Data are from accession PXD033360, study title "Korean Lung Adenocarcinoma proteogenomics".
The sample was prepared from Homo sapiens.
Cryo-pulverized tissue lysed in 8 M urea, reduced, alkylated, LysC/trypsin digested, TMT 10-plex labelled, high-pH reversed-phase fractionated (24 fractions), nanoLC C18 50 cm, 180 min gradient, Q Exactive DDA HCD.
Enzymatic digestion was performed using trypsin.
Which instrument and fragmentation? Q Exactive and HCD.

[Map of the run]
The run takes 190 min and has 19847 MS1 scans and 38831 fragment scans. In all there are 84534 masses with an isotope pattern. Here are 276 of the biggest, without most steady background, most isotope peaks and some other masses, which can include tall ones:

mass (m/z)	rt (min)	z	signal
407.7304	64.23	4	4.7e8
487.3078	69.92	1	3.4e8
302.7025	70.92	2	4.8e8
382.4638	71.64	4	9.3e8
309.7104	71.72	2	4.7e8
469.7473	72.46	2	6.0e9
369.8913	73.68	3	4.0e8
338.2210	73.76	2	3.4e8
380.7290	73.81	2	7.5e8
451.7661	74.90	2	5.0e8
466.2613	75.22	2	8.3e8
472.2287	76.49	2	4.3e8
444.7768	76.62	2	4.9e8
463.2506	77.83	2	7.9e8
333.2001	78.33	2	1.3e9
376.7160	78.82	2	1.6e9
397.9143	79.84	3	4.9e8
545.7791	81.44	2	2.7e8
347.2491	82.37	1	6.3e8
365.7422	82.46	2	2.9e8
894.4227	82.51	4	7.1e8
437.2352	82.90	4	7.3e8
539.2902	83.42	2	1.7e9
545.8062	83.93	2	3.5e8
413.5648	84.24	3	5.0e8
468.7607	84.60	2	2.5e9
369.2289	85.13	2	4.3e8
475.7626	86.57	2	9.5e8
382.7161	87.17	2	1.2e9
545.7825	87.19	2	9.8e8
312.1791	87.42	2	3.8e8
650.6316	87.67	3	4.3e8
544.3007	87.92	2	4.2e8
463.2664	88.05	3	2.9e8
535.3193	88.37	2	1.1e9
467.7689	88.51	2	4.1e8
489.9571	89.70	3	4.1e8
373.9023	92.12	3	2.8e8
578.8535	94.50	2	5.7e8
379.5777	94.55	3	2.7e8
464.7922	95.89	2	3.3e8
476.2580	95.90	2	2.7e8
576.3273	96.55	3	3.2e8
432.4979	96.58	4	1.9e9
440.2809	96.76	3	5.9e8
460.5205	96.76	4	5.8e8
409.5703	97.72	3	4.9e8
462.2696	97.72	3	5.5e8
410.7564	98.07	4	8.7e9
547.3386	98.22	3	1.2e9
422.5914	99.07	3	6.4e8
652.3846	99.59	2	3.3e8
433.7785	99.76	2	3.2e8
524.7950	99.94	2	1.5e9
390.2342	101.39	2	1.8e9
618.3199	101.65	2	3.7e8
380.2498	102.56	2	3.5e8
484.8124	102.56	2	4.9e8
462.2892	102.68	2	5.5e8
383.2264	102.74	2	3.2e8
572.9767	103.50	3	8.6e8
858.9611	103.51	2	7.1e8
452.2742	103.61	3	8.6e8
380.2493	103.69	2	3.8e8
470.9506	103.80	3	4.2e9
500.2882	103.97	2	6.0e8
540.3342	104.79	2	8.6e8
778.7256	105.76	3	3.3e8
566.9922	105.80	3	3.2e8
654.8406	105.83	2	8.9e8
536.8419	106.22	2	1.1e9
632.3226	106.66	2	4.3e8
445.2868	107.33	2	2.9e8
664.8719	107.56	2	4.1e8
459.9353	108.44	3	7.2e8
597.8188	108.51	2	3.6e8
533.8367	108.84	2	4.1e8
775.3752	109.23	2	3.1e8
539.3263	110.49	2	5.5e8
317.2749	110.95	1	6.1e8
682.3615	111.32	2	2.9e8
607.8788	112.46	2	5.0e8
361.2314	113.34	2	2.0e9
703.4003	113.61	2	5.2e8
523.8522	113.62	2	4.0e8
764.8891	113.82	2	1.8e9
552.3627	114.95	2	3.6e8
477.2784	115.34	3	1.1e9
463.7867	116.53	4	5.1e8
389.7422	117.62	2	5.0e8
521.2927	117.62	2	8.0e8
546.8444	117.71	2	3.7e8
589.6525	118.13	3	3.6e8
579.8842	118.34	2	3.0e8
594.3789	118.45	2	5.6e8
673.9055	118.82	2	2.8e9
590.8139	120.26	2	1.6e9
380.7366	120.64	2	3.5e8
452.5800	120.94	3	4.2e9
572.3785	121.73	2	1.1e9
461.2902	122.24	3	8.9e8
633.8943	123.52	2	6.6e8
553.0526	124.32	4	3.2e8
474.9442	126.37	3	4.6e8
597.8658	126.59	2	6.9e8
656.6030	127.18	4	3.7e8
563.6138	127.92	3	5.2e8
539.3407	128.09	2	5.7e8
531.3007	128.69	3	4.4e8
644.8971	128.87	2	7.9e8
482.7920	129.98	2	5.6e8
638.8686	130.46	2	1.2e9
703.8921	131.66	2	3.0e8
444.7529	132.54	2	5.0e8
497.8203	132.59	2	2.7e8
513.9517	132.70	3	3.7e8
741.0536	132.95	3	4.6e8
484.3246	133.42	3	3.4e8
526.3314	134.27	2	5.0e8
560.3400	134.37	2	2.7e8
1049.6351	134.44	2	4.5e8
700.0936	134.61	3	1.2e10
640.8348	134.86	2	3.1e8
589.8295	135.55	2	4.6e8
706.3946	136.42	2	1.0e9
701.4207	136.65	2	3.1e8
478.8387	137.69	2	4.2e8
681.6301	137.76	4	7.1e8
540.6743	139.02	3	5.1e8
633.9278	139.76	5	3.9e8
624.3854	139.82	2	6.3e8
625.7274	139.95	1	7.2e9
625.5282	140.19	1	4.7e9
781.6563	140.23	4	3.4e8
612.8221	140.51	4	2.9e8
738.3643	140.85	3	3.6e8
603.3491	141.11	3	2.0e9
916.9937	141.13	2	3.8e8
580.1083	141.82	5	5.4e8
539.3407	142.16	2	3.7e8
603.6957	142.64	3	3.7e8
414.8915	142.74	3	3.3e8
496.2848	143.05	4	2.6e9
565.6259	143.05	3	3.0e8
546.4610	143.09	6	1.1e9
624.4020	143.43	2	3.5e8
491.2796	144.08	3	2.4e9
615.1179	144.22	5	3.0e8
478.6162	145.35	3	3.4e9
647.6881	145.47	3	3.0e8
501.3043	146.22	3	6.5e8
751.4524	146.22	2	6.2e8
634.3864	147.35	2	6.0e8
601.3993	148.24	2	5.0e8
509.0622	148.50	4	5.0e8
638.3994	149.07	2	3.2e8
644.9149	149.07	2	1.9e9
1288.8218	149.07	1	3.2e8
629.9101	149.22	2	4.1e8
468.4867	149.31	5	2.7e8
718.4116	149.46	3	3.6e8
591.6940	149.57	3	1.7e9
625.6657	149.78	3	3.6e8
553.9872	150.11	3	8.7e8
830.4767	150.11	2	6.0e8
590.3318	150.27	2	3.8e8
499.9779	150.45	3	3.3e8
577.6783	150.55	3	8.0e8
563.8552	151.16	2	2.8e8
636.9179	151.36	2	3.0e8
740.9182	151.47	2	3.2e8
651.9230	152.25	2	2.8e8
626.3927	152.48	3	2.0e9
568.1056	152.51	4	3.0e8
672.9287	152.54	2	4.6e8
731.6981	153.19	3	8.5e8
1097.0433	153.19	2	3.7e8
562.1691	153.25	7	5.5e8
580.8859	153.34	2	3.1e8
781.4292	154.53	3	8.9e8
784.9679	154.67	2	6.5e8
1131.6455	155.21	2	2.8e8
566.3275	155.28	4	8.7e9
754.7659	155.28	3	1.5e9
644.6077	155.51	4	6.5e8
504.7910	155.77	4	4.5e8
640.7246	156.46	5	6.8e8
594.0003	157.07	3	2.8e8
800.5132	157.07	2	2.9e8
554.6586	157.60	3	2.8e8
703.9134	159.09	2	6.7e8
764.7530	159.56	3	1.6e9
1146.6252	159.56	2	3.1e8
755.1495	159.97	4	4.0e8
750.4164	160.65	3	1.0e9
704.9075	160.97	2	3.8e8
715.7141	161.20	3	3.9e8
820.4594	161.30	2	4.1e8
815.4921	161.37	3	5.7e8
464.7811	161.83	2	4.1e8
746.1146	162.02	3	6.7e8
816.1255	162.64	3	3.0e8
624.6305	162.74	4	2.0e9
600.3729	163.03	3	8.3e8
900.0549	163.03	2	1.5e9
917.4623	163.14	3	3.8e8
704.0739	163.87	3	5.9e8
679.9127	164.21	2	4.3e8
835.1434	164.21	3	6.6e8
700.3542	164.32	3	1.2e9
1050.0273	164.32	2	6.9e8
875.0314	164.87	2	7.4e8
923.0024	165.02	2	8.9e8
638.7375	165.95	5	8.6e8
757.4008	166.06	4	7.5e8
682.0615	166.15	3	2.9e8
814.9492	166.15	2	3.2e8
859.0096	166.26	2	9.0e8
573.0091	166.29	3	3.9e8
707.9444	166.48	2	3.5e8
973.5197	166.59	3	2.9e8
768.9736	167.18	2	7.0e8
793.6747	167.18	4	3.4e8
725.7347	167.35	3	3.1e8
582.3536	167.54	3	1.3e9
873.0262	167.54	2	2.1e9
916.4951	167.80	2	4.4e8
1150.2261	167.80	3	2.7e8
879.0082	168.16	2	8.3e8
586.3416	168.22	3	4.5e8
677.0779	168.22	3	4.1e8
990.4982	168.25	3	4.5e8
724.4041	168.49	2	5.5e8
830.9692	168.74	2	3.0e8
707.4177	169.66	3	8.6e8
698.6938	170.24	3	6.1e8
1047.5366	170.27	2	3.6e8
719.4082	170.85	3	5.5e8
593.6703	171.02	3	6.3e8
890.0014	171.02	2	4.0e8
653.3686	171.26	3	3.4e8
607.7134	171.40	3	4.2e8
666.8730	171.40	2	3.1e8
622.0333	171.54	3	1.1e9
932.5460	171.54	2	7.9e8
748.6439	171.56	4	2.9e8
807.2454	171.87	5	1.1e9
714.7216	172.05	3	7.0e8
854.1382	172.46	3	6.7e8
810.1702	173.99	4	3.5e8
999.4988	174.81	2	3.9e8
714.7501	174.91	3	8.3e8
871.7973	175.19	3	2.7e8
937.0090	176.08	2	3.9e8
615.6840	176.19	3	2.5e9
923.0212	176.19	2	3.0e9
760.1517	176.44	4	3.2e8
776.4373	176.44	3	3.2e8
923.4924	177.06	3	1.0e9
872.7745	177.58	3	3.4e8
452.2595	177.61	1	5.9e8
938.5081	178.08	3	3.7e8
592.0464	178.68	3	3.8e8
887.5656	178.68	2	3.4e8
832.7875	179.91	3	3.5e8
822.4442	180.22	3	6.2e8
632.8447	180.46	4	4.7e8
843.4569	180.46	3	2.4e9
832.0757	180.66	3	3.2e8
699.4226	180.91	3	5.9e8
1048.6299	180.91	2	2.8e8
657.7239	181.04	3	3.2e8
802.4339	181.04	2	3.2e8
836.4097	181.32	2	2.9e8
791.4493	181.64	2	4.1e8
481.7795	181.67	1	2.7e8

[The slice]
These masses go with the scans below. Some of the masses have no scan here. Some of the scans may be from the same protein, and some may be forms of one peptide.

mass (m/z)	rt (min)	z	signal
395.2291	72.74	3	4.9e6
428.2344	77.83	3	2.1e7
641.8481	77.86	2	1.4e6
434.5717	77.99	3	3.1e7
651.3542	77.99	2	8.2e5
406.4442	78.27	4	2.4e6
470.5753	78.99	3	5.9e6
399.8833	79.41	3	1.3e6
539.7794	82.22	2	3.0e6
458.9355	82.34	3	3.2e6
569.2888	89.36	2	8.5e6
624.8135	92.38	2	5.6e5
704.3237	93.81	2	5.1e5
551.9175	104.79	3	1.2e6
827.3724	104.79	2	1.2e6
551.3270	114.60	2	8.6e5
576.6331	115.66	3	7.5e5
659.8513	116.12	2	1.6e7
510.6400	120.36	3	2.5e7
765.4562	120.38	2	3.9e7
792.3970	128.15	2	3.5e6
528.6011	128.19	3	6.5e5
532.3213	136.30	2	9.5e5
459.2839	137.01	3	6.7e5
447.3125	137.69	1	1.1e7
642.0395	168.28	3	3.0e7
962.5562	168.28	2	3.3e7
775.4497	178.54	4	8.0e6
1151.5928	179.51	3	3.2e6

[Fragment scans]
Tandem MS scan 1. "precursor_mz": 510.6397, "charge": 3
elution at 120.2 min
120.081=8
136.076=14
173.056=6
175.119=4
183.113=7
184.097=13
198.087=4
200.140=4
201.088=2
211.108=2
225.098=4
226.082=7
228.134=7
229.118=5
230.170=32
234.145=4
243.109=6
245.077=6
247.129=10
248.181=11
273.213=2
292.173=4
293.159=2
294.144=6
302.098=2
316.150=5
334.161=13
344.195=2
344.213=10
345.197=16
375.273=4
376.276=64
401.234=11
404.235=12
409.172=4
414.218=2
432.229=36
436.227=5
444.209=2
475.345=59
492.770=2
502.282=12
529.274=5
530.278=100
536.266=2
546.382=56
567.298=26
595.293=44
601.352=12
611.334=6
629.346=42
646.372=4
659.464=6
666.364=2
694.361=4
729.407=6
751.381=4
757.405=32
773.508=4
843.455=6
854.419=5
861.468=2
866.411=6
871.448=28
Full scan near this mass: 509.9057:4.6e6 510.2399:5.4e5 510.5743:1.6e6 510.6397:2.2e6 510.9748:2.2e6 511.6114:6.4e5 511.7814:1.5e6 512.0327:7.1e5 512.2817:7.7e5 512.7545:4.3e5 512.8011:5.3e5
Proposed peptide: (+229.16)-NGEVQNLAVK(+229.16), confident, 99%
From: Cullin-associated NEDD8-dissociated protein 1 (CAND1, Q86VP6) (or a close relative)
Fragment assignments:
200.140,internal VQ-CO
211.108,internal EV-H2O
228.134,internal VQ
229.118,internal EV
230.170,tag ion
243.109,internal QN
344.213,b1
376.276,y1
401.234,b2
475.345,y2
502.282,a3
530.278,b3
546.382,y3
601.352,a4
611.334,b4-H2O
629.346,b4
659.464,y4
729.407,a5
757.405,b5
773.508,y5
843.455,a6
854.419,b6-NH3
871.448,b6

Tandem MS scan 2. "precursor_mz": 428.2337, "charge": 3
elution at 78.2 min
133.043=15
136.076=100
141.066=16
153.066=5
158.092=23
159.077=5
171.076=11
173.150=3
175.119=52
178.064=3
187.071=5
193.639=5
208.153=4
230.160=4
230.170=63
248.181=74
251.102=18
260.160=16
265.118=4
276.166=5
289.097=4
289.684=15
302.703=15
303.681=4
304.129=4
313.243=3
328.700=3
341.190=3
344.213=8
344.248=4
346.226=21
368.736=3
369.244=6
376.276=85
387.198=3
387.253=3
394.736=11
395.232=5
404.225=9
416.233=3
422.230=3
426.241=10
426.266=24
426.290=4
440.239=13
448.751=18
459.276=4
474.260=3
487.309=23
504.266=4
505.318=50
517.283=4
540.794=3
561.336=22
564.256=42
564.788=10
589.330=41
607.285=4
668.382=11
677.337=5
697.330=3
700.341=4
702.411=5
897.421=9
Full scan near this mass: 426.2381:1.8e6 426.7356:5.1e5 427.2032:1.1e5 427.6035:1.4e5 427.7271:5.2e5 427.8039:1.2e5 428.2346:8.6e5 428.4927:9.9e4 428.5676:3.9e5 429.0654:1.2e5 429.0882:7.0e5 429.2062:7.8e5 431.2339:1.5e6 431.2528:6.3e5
Proposed peptide: (+229.16)-RGYIC(+57.02)QTR, confident, 99%
From: Macrophage mannose receptor 1 (MRC1, P22897)
Fragment assignments:
133.043,imm(C(cam))
136.076,imm(Y)
158.092,y1-NH3
175.119,y1
193.639,b1 2+
230.170,tag ion
276.166,y2
303.681,b3 2+
387.198,y3-NH3
404.225,y3
422.230,p-H2O 3+
426.266,b2-NH3
440.239,b5 2+
504.266,b6 2+
564.256,y4
589.330,b3-NH3
677.337,y5
702.411,b4-NH3
897.421,y7

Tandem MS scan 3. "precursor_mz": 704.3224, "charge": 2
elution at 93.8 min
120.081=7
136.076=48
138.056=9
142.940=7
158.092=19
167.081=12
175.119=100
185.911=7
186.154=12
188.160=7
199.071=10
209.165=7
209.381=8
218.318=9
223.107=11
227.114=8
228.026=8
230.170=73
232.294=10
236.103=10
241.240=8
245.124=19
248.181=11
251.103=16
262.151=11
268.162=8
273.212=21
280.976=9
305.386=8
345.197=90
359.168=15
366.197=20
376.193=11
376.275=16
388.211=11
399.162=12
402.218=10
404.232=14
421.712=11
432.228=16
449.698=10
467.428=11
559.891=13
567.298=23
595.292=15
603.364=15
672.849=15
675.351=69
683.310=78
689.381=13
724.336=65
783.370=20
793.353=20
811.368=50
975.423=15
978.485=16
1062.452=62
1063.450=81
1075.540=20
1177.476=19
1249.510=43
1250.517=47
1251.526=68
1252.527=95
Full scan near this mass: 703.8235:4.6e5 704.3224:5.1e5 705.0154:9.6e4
Proposed peptide: unknown

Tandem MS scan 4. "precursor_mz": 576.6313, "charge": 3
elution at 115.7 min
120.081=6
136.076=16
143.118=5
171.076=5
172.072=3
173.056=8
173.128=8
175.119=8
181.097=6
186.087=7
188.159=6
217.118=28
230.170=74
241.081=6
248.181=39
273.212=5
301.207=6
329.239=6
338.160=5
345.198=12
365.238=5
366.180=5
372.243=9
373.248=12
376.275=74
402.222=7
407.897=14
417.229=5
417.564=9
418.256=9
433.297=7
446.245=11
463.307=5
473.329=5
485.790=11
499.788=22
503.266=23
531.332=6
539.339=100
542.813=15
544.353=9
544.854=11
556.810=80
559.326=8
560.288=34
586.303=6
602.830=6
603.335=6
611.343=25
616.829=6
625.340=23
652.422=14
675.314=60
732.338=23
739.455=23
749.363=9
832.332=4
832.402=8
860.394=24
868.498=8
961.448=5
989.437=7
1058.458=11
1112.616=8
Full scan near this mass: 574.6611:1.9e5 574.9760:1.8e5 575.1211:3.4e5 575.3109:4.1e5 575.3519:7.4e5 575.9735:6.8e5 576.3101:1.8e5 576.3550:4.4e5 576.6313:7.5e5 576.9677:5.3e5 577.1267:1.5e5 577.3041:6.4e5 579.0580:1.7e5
Proposed peptide: (+229.16)-DTGGDGQESLYK(+229.16), confident, 99%
From: Rab GTPase-activating protein 1-like (RABGAP1L, Q5R372)
Fragment assignments:
136.076,imm(Y)
173.056,internal GD
186.087,internal GQ
230.170,tag ion
345.198,b1
376.275,y1
446.245,b2
503.266,b3
539.339,y2
560.288,b4
652.422,y3
675.314,b5
732.338,b6
739.455,y4
832.402,a7
860.394,b7
868.498,y5
961.448,a8
989.437,b8
1058.458,b9-H2O

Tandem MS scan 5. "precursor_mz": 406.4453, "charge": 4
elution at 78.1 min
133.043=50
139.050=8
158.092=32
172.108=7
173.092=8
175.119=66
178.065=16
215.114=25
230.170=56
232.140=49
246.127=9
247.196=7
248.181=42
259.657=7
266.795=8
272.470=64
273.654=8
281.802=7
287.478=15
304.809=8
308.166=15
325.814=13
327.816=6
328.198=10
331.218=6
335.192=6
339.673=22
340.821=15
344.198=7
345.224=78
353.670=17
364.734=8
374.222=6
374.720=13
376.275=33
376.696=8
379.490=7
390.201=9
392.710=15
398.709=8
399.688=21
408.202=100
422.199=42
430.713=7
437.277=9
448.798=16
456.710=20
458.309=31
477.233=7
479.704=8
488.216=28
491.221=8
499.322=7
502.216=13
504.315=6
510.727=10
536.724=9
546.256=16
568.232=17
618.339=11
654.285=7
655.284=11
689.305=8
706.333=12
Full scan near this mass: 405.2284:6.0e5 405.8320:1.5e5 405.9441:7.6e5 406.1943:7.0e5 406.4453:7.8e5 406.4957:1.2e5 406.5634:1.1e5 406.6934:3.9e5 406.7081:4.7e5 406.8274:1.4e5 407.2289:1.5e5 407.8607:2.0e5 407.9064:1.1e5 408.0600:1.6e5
Proposed peptide: (+229.16)-RC(+57.02)C(+57.02)HC(+57.02)C(+57.02)LLGR isolated at M+2, confident, 99%
From: Fibulin-1 (FBLN1, P23142)
Fragment assignments:
133.043,imm(C(cam))
158.092,y1-NH3
175.119,y1
215.114,y2-NH3
230.170,tag ion
232.140,y2
273.654,b2 2+
281.802,b4 3+
328.198,y3-NH3
345.224,y3
353.670,b3 2+
422.199,b4 2+
458.309,y4
502.216,b5 2+
618.339,y5
689.305,b3-NH3
706.333,b3

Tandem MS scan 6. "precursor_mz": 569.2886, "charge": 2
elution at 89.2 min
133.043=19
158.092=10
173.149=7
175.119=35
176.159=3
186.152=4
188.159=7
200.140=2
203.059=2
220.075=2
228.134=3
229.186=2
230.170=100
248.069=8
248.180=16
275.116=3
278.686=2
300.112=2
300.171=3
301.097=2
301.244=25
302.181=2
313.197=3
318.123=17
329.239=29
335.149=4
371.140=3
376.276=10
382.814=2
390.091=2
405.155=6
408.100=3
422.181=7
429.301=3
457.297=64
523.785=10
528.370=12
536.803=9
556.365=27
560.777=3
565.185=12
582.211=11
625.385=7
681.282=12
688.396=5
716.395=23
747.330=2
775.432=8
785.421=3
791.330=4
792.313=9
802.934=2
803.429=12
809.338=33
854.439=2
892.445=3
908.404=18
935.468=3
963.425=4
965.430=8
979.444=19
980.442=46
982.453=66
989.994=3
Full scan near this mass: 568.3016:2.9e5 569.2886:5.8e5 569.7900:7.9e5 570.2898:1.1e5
Proposed peptide: (+229.16)-VQVC(+57.02)SC(+57.02)R, confident, 99%
From: Cadherin-13 (CDH13, P55290)
Fragment assignments:
133.043,imm(C(cam))
158.092,y1-NH3
175.119,y1
200.140,internal QV-CO
220.075,internal C(+57.02)S-CO
228.134,internal QV
230.170,tag ion
248.069,internal C(+57.02)S
301.244,a1
318.123,y2-NH3
329.239,b1
335.149,y2
390.091,internal C(+57.02)SC(+57.02)-H2O
405.155,y3-NH3
408.100,internal C(+57.02)SC(+57.02)
422.181,y3
429.301,a2
457.297,b2
528.370,a3
556.365,b3
560.777,p-NH3 2+
565.185,y4-NH3
582.211,y4
681.282,y5
688.396,a4
716.395,b4
775.432,a5
785.421,b5-H2O
791.330,y6-H2O
792.313,y6-NH3
803.429,b5
809.338,y6

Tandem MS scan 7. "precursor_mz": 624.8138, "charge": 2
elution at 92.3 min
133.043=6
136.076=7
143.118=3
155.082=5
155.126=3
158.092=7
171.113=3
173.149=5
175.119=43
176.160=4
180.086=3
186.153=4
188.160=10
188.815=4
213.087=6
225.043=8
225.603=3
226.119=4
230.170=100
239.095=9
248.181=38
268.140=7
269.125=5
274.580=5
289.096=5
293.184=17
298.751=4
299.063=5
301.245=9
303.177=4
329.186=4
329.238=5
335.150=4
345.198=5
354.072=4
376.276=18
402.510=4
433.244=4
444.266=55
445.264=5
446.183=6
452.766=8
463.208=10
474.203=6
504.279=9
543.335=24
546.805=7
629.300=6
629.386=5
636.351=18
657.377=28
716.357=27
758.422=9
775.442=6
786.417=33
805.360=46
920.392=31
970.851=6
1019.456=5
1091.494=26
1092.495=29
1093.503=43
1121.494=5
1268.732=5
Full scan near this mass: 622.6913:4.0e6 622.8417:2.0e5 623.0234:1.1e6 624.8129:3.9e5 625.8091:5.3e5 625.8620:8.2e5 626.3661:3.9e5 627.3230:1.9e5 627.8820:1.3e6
Proposed peptide: (+229.16)-VDVNEC(+57.02)QR, confident, 99%
From: Fibulin-1 (FBLN1, P23142)
Fragment assignments:
133.043,imm(C(cam))
158.092,y1-NH3
175.119,y1
230.170,tag ion
301.245,a1
303.177,y2
329.238,b1
444.266,b2
446.183,y3-NH3
463.208,y3
543.335,b3
629.386,a4
657.377,b4
758.422,a5
786.417,b5
805.360,y6
920.392,y7

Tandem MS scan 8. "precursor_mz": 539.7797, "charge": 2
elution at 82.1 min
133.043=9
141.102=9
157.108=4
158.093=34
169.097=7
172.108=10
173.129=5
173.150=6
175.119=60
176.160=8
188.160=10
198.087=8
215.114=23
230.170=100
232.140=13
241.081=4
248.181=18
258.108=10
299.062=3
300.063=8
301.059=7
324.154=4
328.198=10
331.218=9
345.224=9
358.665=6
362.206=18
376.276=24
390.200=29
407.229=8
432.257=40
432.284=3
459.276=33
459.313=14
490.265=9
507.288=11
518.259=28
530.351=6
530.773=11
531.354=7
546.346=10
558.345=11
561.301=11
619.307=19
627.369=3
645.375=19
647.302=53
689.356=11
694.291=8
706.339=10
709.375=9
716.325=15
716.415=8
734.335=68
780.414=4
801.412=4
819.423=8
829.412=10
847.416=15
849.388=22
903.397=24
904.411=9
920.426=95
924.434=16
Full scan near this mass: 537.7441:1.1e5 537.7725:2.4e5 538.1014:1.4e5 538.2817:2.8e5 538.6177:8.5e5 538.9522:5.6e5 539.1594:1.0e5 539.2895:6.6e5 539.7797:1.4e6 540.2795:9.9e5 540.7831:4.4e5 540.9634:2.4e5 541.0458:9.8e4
Proposed peptide: (+229.16)-C(+57.02)QESLGR, confident, 99%
From: Synaptotagmin-like protein 4 (SYTL4, Q96C24)
Fragment assignments:
133.043,imm(C(cam))
157.108,y1-H2O
158.093,y1-NH3
175.119,y1
215.114,y2-NH3
230.170,tag ion
232.140,y2
258.108,internal QE
328.198,y3-NH3
345.224,y3
362.206,a1
390.200,b1
432.257,y4
490.265,a2
518.259,b2
530.773,p-H2O 2+
561.301,y5
619.307,a3
647.302,b3
689.356,y6
706.339,a4
716.325,b4-H2O
734.335,b4
819.423,a5
829.412,b5-H2O
847.416,b5

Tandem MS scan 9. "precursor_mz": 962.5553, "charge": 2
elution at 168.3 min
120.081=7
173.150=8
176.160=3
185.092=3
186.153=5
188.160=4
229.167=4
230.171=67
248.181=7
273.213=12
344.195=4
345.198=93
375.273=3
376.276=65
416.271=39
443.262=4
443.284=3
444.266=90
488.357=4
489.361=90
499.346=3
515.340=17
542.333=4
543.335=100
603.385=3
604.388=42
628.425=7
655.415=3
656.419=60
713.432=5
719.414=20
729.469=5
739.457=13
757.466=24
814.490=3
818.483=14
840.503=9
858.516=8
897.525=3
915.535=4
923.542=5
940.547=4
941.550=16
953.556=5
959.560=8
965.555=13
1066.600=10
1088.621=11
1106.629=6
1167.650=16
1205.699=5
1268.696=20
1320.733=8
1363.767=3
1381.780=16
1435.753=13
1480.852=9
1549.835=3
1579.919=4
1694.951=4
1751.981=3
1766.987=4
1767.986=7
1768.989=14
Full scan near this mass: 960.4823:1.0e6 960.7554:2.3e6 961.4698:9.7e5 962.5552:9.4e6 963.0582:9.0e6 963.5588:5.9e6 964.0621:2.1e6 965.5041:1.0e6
Proposed peptide: (+229.16)-DVVLTTTFVDDIK(+229.16), confident, 99%
From: Complement component C9 (C9, P02748)
Fragment assignments:
120.081,imm(F)
230.171,tag ion
345.198,b1
376.276,y1
416.271,a2
444.266,b2
489.361,y2
515.340,a3
543.335,b3
604.388,y3
628.425,a4
656.419,b4
719.414,y4
729.469,a5
739.457,b5-H2O
757.466,b5
818.483,y5
840.503,b6-H2O
858.516,b6
941.550,b7-H2O
953.556,p-H2O 2+
959.560,b7
965.555,y6
1066.600,y7
1088.621,b8-H2O
1106.629,b8
1167.650,y8
1205.699,b9
1268.696,y9
1320.733,b10
1363.767,y10-H2O
1381.780,y10
1435.753,b11
1480.852,y11
1579.919,y12

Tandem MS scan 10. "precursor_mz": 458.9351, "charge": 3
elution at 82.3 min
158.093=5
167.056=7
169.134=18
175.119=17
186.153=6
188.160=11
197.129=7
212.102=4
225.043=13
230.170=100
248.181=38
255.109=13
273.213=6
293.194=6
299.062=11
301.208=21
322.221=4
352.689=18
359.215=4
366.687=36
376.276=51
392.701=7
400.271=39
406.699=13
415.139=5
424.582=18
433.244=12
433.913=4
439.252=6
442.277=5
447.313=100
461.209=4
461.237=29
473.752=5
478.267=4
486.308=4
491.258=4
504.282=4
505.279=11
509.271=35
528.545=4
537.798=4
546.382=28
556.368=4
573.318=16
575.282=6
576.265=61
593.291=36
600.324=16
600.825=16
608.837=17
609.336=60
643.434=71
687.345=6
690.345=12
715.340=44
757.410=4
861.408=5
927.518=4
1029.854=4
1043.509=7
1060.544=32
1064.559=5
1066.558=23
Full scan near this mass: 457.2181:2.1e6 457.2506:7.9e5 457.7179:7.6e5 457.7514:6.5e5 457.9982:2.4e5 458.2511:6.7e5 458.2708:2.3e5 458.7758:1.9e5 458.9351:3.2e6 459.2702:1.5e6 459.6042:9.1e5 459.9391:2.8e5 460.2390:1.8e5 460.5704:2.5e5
Proposed peptide: (+229.16)-AC(+57.02)DRPVAK(+229.16), confident, 99%
From: Active regulator of SIRT1 (RPS19BP1, Q86WX3)
Fragment assignments:
169.134,internal PV-CO
197.129,internal PV
230.170,tag ion
273.213,a1
301.208,b1
322.221,y4 2+
366.687,b4 2+
376.276,y1
400.271,y5 2+
406.699,b5-NH3 2+
433.244,a2
447.313,y2
461.237,b2
491.258,b7-H2O 2+
537.798,y7 2+
546.382,y3
576.265,b3
643.434,y4
715.340,b4-NH3

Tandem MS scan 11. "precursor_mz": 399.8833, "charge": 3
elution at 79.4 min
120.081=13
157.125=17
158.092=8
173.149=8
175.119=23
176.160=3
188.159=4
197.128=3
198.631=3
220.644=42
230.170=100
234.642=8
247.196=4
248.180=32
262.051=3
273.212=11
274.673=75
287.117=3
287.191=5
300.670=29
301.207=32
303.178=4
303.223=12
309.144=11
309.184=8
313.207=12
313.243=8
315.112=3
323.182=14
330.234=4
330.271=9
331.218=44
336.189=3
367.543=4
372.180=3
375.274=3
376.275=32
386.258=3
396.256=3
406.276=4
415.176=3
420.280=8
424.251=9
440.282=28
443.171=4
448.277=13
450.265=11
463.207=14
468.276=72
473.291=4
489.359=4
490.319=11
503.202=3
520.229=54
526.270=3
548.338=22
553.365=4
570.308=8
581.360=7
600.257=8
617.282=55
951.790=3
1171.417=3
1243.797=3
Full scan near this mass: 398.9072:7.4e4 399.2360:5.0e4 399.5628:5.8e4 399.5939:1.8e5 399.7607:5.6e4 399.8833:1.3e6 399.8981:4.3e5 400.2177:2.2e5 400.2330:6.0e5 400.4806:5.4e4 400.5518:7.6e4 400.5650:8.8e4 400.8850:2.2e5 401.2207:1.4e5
Proposed peptide: (+229.16)-THLPGC(+57.02)GAR, confident, 99%
From: Cadherin EGF LAG seven-pass G-type receptor 1 (CELSR1, Q9NYQ6)
Fragment assignments:
158.092,y1-NH3
175.119,y1
230.170,tag ion
234.642,b2 2+
303.178,y3
303.223,a1
309.144,y6 2+
315.112,internal PGC(+57.02)
331.218,b1
440.282,a2
443.171,internal PGC(+57.02)GA
450.265,b2-H2O
463.207,y4
468.276,b2
503.202,y5-NH3
520.229,y5
553.365,a3
581.360,b3
600.257,y6-NH3
617.282,y6

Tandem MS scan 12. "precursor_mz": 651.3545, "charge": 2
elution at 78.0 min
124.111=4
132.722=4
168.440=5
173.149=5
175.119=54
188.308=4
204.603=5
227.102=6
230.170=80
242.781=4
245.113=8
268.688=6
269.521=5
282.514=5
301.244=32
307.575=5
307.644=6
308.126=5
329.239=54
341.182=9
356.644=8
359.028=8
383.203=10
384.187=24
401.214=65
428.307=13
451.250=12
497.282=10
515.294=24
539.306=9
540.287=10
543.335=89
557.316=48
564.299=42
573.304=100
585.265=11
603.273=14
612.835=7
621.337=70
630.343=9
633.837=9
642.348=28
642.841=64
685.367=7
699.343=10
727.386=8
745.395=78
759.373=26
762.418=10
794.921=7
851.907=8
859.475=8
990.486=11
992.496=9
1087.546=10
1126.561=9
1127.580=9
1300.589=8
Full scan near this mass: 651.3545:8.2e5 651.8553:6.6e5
Proposed peptide: (+229.16)-VVDSDRPER, confident, 98%
From: Cadherin-13 (CDH13, P55290)
Fragment assignments:
175.119,y1
227.102,internal PE
230.170,tag ion
301.244,a1
329.239,b1
383.203,y3-H2O
384.187,y3-NH3
401.214,y3
428.307,b2
451.250,b6 2+
539.306,y4-H2O
540.287,y4-NH3
543.335,b3
557.316,y4
564.299,b8 2+
642.348,p-H2O 2+
642.841,p-NH3 2+
727.386,b5-H2O
745.395,b5
759.373,y6
1127.580,b8

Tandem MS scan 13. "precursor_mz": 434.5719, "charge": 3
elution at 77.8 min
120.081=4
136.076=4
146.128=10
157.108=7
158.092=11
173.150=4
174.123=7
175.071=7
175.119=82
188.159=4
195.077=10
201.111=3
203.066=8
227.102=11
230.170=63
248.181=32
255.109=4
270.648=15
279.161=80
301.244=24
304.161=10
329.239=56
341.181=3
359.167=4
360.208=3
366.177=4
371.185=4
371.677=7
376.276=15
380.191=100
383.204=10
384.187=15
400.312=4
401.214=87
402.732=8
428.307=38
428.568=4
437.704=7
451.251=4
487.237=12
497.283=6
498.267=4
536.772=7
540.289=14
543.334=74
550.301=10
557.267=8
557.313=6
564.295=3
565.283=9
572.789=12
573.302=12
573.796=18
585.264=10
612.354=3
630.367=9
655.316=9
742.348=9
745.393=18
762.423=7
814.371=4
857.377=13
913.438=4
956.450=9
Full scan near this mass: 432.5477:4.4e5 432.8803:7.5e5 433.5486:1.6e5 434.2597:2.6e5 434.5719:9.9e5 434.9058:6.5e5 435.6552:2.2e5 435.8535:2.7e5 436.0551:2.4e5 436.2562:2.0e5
Same neutral mass as scan 12, at another charge and at about the same time. Shared peaks include that scan's b2, b3, b5, b6 2+, b8 2+, y1, y3 and y4.
Proposed peptide: (+229.16)-VVDSDRPER, confident, 99%
From: Cadherin-13 (CDH13, P55290)
Fragment assignments:
157.108,y1-H2O
158.092,y1-NH3
175.071,internal DS-CO
175.119,y1
201.111,y3 2+
203.066,internal DS
227.102,internal PE
230.170,tag ion
270.648,y4-NH3 2+
279.161,y4 2+
301.244,a1
304.161,y2
329.239,b1
359.167,internal SDR
371.185,y6-H2O 2+
371.677,y6-NH3 2+
380.191,y6 2+
383.204,y3-H2O
384.187,y3-NH3
400.312,a2
401.214,y3
428.307,b2
428.568,p-H2O 3+
437.704,y7 2+
451.251,b6 2+
487.237,y8 2+
540.289,y4-NH3
543.334,b3
557.313,y4
564.295,b8 2+
612.354,b4-H2O
630.367,b4
655.316,y5-NH3
742.348,y6-NH3
745.393,b5
857.377,y7-NH3
956.450,y8-NH3

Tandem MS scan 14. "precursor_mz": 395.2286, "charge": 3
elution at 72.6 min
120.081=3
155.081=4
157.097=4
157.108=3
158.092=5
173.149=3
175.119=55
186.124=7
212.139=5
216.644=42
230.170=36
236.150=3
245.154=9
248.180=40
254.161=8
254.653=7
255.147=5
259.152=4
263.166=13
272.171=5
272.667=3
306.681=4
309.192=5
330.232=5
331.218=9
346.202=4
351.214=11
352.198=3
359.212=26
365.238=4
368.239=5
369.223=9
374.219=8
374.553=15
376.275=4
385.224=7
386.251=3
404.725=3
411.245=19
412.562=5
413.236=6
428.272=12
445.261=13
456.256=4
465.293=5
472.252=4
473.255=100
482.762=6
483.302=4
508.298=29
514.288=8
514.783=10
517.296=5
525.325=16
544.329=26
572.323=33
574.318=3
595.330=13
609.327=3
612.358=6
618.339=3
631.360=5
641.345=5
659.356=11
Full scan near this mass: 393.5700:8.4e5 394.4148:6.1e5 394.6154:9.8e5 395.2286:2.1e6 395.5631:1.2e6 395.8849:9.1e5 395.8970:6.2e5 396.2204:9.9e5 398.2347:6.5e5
Proposed peptide: none found

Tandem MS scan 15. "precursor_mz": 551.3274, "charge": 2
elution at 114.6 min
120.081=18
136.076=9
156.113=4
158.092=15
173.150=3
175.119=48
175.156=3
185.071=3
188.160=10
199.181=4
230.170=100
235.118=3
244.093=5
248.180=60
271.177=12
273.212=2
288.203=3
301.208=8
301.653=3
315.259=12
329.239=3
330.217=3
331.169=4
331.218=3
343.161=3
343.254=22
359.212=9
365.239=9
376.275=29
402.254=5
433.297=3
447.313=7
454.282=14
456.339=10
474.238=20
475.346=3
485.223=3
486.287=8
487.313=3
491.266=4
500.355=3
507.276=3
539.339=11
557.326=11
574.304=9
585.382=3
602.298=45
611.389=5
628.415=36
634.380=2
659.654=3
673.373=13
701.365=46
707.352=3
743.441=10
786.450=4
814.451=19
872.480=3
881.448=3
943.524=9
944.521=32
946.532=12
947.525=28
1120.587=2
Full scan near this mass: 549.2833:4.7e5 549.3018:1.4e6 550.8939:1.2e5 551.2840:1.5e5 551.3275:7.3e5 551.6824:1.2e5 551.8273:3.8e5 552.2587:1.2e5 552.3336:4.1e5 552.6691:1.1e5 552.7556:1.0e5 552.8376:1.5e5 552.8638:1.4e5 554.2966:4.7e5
Proposed peptide: (+229.16)-EDQVILR, confident, 99%
From: Epithelial splicing regulatory protein 2 (ESRP2, Q9H6T0)
Fragment assignments:
158.092,y1-NH3
175.119,y1
230.170,tag ion
271.177,y2-NH3
288.203,y2
331.218,a1
343.161,internal DQV
359.212,b1
474.238,b2
500.355,y4
574.304,a3
602.298,b3
611.389,y5-NH3
628.415,y5
673.373,a4
701.365,b4
743.441,y6
786.450,a5
814.451,b5

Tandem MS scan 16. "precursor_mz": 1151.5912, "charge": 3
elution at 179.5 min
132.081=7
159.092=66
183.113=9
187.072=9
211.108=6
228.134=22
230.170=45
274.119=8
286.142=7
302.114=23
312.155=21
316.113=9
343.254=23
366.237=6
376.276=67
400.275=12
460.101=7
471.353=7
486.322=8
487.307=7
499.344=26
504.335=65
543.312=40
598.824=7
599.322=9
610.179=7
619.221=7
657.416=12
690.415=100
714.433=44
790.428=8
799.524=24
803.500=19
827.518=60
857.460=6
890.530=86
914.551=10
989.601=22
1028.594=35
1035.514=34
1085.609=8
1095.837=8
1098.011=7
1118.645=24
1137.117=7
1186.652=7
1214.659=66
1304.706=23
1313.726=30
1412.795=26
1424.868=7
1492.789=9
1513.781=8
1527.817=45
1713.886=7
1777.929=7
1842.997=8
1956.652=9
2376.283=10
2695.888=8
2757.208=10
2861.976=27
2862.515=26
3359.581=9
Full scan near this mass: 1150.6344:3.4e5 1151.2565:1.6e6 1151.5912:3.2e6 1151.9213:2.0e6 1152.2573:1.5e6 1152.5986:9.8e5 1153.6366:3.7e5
Proposed peptide: (+229.16)-LGVGTGISNGEVVDWMDSTGEEVSLWQK(+229.16) isolated at M+1, confident, 99%
From: Synaptotagmin-like protein 4 (SYTL4, Q96C24)
Fragment assignments:
159.092,imm(W)
187.072,internal GE
230.170,tag ion
274.119,internal DW-CO
286.142,internal GEV
302.114,internal DW
316.113,internal GEE
343.254,b1
376.276,y1
400.275,b2
471.353,a3
486.322,y2-H2O
487.307,y2-NH3
499.344,b3
504.335,y2
657.416,b5
690.415,y3
714.433,b6
799.524,a7
803.500,y4
827.518,b7
890.530,y5
914.551,b8
989.601,y6
1028.594,b9
1085.609,b10
1118.645,y7
1214.659,b11
1304.706,y9
1313.726,b12
1412.795,b13
1492.789,y11
1527.817,b14
1713.886,b15

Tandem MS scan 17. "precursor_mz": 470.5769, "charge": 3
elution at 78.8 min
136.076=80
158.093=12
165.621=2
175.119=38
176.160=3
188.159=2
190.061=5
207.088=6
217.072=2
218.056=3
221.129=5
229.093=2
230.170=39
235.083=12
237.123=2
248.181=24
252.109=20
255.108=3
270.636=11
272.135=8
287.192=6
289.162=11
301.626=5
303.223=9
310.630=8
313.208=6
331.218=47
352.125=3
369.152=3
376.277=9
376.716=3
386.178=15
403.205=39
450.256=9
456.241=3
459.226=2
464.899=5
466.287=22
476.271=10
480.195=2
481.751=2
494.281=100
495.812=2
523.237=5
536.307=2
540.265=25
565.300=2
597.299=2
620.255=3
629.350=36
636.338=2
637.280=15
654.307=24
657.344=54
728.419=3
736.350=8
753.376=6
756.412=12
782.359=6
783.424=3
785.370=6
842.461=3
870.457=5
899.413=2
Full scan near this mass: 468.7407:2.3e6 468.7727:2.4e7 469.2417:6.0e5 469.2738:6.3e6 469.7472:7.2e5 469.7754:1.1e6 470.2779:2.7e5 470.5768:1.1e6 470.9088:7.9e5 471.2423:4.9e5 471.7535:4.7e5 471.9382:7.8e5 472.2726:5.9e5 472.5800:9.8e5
Proposed peptide: (+229.16)-TYYVNHNNR, confident, 99%
From: E3 ubiquitin-protein ligase NEDD4-like (NEDD4L, Q96PU5)
Fragment assignments:
136.076,imm(Y)
158.093,y1-NH3
175.119,y1
229.093,internal NN
230.170,tag ion
252.109,internal NH
270.636,y4 2+
272.135,y2-NH3
289.162,y2
303.223,a1
331.218,b1
386.178,y3-NH3
403.205,y3
464.899,p-NH3 3+
466.287,a2
476.271,b2-H2O
480.195,internal NHNN
494.281,b2
523.237,y4-NH3
540.265,y4
629.350,a3
637.280,y5-NH3
654.307,y5
657.344,b3
728.419,a4
736.350,y6-NH3
753.376,y6
756.412,b4
842.461,a5
870.457,b5
899.413,y7-NH3

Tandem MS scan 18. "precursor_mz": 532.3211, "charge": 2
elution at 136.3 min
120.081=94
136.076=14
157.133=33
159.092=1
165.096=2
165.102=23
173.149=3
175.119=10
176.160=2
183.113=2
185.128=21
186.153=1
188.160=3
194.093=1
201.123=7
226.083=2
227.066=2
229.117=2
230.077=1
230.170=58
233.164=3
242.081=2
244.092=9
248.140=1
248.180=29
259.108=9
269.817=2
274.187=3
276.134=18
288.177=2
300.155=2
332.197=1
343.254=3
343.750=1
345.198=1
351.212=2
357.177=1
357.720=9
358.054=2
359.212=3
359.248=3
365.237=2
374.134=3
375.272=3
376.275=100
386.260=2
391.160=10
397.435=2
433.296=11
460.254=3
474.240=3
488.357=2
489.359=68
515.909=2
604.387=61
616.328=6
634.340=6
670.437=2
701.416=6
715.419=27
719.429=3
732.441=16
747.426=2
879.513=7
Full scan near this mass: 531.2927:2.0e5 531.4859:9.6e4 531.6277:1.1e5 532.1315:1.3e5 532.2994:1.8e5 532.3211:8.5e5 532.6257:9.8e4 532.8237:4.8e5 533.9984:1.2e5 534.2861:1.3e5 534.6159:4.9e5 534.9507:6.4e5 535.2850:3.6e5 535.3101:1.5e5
Proposed peptide: ALFQDIK(+229.16), probable, 95%
From: Ferritin light chain (FTL, P02792)
Fragment assignments:
120.081,imm(F)
157.133,a2
185.128,b2
201.123,internal DI-CO
229.117,internal DI
230.170,tag ion
244.092,internal QD
248.140,internal FQ-CO
276.134,internal FQ
332.197,b3
357.177,internal QDI
357.720,y4-H2O 2+
359.248,y1-NH3
376.275,y1
391.160,internal FQD
460.254,b4
489.359,y2
604.387,y3
715.419,y4-NH3
732.441,y4
879.513,y5

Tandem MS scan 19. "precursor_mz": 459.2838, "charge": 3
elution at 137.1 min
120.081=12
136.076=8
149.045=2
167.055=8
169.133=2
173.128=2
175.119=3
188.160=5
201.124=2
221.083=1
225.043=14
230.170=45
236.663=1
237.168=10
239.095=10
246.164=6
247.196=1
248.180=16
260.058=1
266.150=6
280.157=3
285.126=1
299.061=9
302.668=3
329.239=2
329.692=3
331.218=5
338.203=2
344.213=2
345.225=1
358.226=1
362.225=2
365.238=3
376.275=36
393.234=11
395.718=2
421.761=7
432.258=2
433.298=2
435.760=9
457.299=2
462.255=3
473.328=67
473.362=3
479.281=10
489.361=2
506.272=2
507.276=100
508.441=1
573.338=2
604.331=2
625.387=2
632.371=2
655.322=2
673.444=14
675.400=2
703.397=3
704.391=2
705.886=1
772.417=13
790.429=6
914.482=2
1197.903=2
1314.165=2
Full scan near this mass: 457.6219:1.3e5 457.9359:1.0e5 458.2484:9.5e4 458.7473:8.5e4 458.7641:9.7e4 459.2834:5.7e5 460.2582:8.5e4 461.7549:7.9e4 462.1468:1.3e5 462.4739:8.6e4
Proposed peptide: (+229.16)-YNPVSLPK(+229.16), confident, 99%
From: Ubiquitin carboxyl-terminal hydrolase CYLD (CYLD, Q9NQC7)
Fragment assignments:
136.076,imm(Y)
173.128,internal SL-CO
201.124,internal SL
230.170,tag ion
237.168,y2 2+
365.238,a1
376.275,y1
393.234,b1
473.328,y2
479.281,a2
507.276,b2
604.331,b3
673.444,y4
675.400,a4
703.397,b4
772.417,b5-H2O
790.429,b5

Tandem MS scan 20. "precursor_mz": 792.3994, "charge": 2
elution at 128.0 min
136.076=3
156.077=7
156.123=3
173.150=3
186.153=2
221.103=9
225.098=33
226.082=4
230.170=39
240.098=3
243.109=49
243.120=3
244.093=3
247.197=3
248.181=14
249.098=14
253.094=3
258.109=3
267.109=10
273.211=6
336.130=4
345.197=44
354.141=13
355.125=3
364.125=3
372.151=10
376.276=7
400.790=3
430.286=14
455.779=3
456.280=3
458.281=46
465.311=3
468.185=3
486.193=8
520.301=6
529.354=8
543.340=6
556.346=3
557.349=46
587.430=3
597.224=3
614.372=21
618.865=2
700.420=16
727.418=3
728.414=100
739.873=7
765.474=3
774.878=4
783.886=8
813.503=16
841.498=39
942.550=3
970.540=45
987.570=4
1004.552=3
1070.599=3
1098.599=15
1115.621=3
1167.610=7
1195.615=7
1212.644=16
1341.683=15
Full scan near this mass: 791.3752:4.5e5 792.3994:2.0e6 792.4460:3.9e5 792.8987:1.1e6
Proposed peptide: (+229.16)-DLVGNIEQNEHS, confident, 99%
From: Macrophage mannose receptor 1 (MRC1, P22897)
Fragment assignments:
225.098,y2-H2O
226.082,internal NE-H2O
230.170,tag ion
240.098,internal EQ-H2O
243.109,y2
244.093,internal NE
249.098,internal EH-H2O
258.109,internal EQ
267.109,internal EH
345.197,b1
354.141,y3-H2O
372.151,y3
430.286,a2
458.281,b2
468.185,y4-H2O
486.193,y4
529.354,a3
557.349,b3
597.224,y5-NH3
614.372,b4
700.420,a5
728.414,b5
739.873,b11 2+
783.886,p-NH3 2+
813.503,a6
841.498,b6
942.550,a7
970.540,b7
1070.599,a8
1098.599,b8
1195.615,b9-NH3
1212.644,b9
1341.683,b10

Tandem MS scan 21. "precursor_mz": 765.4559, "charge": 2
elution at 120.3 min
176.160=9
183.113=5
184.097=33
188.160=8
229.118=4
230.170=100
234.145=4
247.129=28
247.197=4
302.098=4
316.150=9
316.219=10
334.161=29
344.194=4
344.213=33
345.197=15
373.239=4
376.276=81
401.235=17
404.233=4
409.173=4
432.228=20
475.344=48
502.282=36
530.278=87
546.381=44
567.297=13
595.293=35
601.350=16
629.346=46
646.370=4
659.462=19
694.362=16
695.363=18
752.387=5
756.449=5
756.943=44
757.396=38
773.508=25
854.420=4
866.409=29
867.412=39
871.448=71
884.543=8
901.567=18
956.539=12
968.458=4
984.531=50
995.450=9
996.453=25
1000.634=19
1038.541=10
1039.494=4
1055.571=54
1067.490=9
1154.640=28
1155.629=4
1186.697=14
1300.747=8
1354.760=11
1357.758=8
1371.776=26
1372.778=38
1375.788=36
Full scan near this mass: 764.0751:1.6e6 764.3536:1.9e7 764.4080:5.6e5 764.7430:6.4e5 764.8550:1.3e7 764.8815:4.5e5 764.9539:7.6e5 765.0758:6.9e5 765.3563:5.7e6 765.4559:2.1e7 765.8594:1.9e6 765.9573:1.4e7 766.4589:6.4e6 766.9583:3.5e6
The same neutral mass as scan 1, at another charge and at about the same time. Shared peaks include that scan's b3, b4, b6, y1, y2, y3, y4 and y5.
Proposed peptide: (+229.16)-NGEVQNLAVK(+229.16), confident, 99%
From: Cullin-associated NEDD8-dissociated protein 1 (CAND1, Q86VP6) (or a close relative)
Fragment assignments:
229.118,internal EV
230.170,tag ion
316.219,a1
344.213,b1
373.239,a2
376.276,y1
401.235,b2
475.344,y2
502.282,a3
530.278,b3
546.381,y3
601.350,a4
629.346,b4
659.462,y4
756.449,p-H2O 2+
756.943,p-NH3 2+
773.508,y5
854.420,b6-NH3
871.448,b6
884.543,y6-NH3
901.567,y6
956.539,a7
984.531,b7
1000.634,y7
1038.541,b8-NH3
1055.571,b8
1154.640,b9
1186.697,y9

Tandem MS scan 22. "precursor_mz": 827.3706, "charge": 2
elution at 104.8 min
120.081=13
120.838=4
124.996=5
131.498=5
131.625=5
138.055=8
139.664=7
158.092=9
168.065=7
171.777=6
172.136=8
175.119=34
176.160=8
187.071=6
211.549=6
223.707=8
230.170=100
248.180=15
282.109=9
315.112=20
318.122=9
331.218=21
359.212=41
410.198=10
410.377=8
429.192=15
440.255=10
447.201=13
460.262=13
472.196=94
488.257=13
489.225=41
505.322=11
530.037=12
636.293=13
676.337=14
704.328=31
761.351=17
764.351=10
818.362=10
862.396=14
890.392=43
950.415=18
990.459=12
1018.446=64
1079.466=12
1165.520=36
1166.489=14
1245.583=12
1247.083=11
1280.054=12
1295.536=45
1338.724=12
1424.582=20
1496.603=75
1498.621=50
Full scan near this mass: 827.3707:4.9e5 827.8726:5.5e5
Proposed peptide: (+229.16)-EESEGEQFPGC(+57.02)R, confident, 99%
From: Spondin-1 (SPON1, Q9HCB6)
Fragment assignments:
120.081,imm(F)
158.092,y1-NH3
175.119,y1
187.071,internal EG
230.170,tag ion
315.112,internal PGC(+57.02)
318.122,y2-NH3
331.218,a1
359.212,b1
447.201,y7 2+
460.262,a2
472.196,y4-NH3
488.257,b2
489.225,y4
636.293,y5
676.337,a4
704.328,b4
761.351,b5
764.351,y6
818.362,p-H2O 2+
862.396,a6
890.392,b6
950.415,y8
990.459,a7
1018.446,b7
1079.466,y9
1165.520,b8
1166.489,y10
1295.536,y11

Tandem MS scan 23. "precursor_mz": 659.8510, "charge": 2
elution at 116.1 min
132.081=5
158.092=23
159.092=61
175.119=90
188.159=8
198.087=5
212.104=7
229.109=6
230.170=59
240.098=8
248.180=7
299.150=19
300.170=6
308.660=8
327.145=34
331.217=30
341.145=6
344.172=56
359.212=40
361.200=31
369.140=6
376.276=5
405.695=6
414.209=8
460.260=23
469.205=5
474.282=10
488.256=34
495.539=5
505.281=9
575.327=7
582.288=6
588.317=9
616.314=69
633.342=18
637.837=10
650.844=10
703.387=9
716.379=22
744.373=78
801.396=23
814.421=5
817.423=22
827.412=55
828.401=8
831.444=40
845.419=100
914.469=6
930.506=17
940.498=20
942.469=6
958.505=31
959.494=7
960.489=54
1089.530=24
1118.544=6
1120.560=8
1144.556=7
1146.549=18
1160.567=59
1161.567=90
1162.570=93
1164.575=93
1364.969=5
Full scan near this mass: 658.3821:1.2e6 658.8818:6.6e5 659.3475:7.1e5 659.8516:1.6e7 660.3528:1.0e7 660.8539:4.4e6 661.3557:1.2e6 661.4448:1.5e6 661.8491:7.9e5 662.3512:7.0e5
Proposed peptide: (+229.16)-EEQQTIWR, confident, 99%
From: Macrophage mannose receptor 1 (MRC1, P22897)
Fragment assignments:
158.092,y1-NH3
159.092,imm(W)
175.119,y1
230.170,tag ion
300.170,internal IW
331.217,a1
344.172,y2-NH3
359.212,b1
361.200,y2
460.260,a2
474.282,y3
488.256,b2
575.327,y4
588.317,a3
616.314,b3
650.844,p-H2O 2+
703.387,y5
716.379,a4
744.373,b4
814.421,y6-NH3
817.423,a5
827.412,b5-H2O
828.401,b5-NH3
831.444,y6
845.419,b5
930.506,a6
940.498,b6-H2O
942.469,y7-H2O
958.505,b6
960.489,y7

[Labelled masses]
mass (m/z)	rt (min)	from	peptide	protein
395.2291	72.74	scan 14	unassigned	-
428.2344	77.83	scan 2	(+229.16)-RGYIC(+57.02)QTR	MRC1
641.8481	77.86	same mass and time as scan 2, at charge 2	(+229.16)-RGYIC(+57.02)QTR	MRC1
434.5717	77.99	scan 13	(+229.16)-VVDSDRPER	CDH13
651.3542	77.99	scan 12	(+229.16)-VVDSDRPER	CDH13
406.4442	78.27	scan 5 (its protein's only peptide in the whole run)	(+229.16)-RC(+57.02)C(+57.02)HC(+57.02)C(+57.02)LLGR isolated at M+2	FBLN1 (rests on one peptide)
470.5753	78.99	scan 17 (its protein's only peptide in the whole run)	(+229.16)-TYYVNHNNR	NEDD4L (rests on one peptide)
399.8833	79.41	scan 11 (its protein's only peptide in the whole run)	(+229.16)-THLPGC(+57.02)GAR	CELSR1 (rests on one peptide)
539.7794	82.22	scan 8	(+229.16)-C(+57.02)QESLGR	SYTL4
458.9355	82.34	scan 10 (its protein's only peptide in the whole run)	(+229.16)-AC(+57.02)DRPVAK(+229.16)	RPS19BP1 (rests on one peptide)
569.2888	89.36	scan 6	(+229.16)-VQVC(+57.02)SC(+57.02)R	CDH13
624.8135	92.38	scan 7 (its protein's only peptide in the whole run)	(+229.16)-VDVNEC(+57.02)QR	FBLN1 (rests on one peptide)
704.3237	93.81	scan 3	unassigned	-
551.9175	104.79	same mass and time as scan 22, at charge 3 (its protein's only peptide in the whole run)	(+229.16)-EESEGEQFPGC(+57.02)R	SPON1 (rests on one peptide)
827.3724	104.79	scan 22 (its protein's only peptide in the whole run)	(+229.16)-EESEGEQFPGC(+57.02)R	SPON1 (rests on one peptide)
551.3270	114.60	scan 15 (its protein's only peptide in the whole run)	(+229.16)-EDQVILR	ESRP2 (rests on one peptide)
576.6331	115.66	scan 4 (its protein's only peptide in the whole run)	(+229.16)-DTGGDGQESLYK(+229.16)	RABGAP1L (rests on one peptide)
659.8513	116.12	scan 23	(+229.16)-EEQQTIWR	MRC1
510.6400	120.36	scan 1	(+229.16)-NGEVQNLAVK(+229.16)	CAND1 (or a close relative)
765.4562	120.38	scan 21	(+229.16)-NGEVQNLAVK(+229.16)	CAND1 (or a close relative)
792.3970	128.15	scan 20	(+229.16)-DLVGNIEQNEHS	MRC1
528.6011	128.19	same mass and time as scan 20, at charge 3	(+229.16)-DLVGNIEQNEHS	MRC1
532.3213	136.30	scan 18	ALFQDIK(+229.16)	FTL
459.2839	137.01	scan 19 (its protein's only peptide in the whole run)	(+229.16)-YNPVSLPK(+229.16)	CYLD (rests on one peptide)
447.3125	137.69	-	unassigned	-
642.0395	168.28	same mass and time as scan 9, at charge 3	(+229.16)-DVVLTTTFVDDIK(+229.16)	C9
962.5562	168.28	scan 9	(+229.16)-DVVLTTTFVDDIK(+229.16)	C9
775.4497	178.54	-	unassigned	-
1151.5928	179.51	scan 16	(+229.16)-LGVGTGISNGEVVDWMDSTGEEVSLWQK(+229.16) isolated at M+1	SYTL4

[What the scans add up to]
- Scans 2, 20 and 23: 3 peptides of Macrophage mannose receptor 1 (MRC1, P22897). These scans cover residues 694-701, 1075-1082 and 1443-1454 of its 1456 residues.
- Scans 5 and 7: 2 peptides of Fibulin-1 (FBLN1, P23142). These scans cover residues 108-117 and 398-405 of its 703 residues.
- Scans 6, 12 and 13: 2 peptides of Cadherin-13 (CDH13, P55290). These scans cover residues 162-170 and 677-683 of its 713 residues.
- Scans 8 and 16: 2 peptides of Synaptotagmin-like protein 4 (SYTL4, Q96C24). These scans cover residues 66-72 and 618-645 of its 671 residues.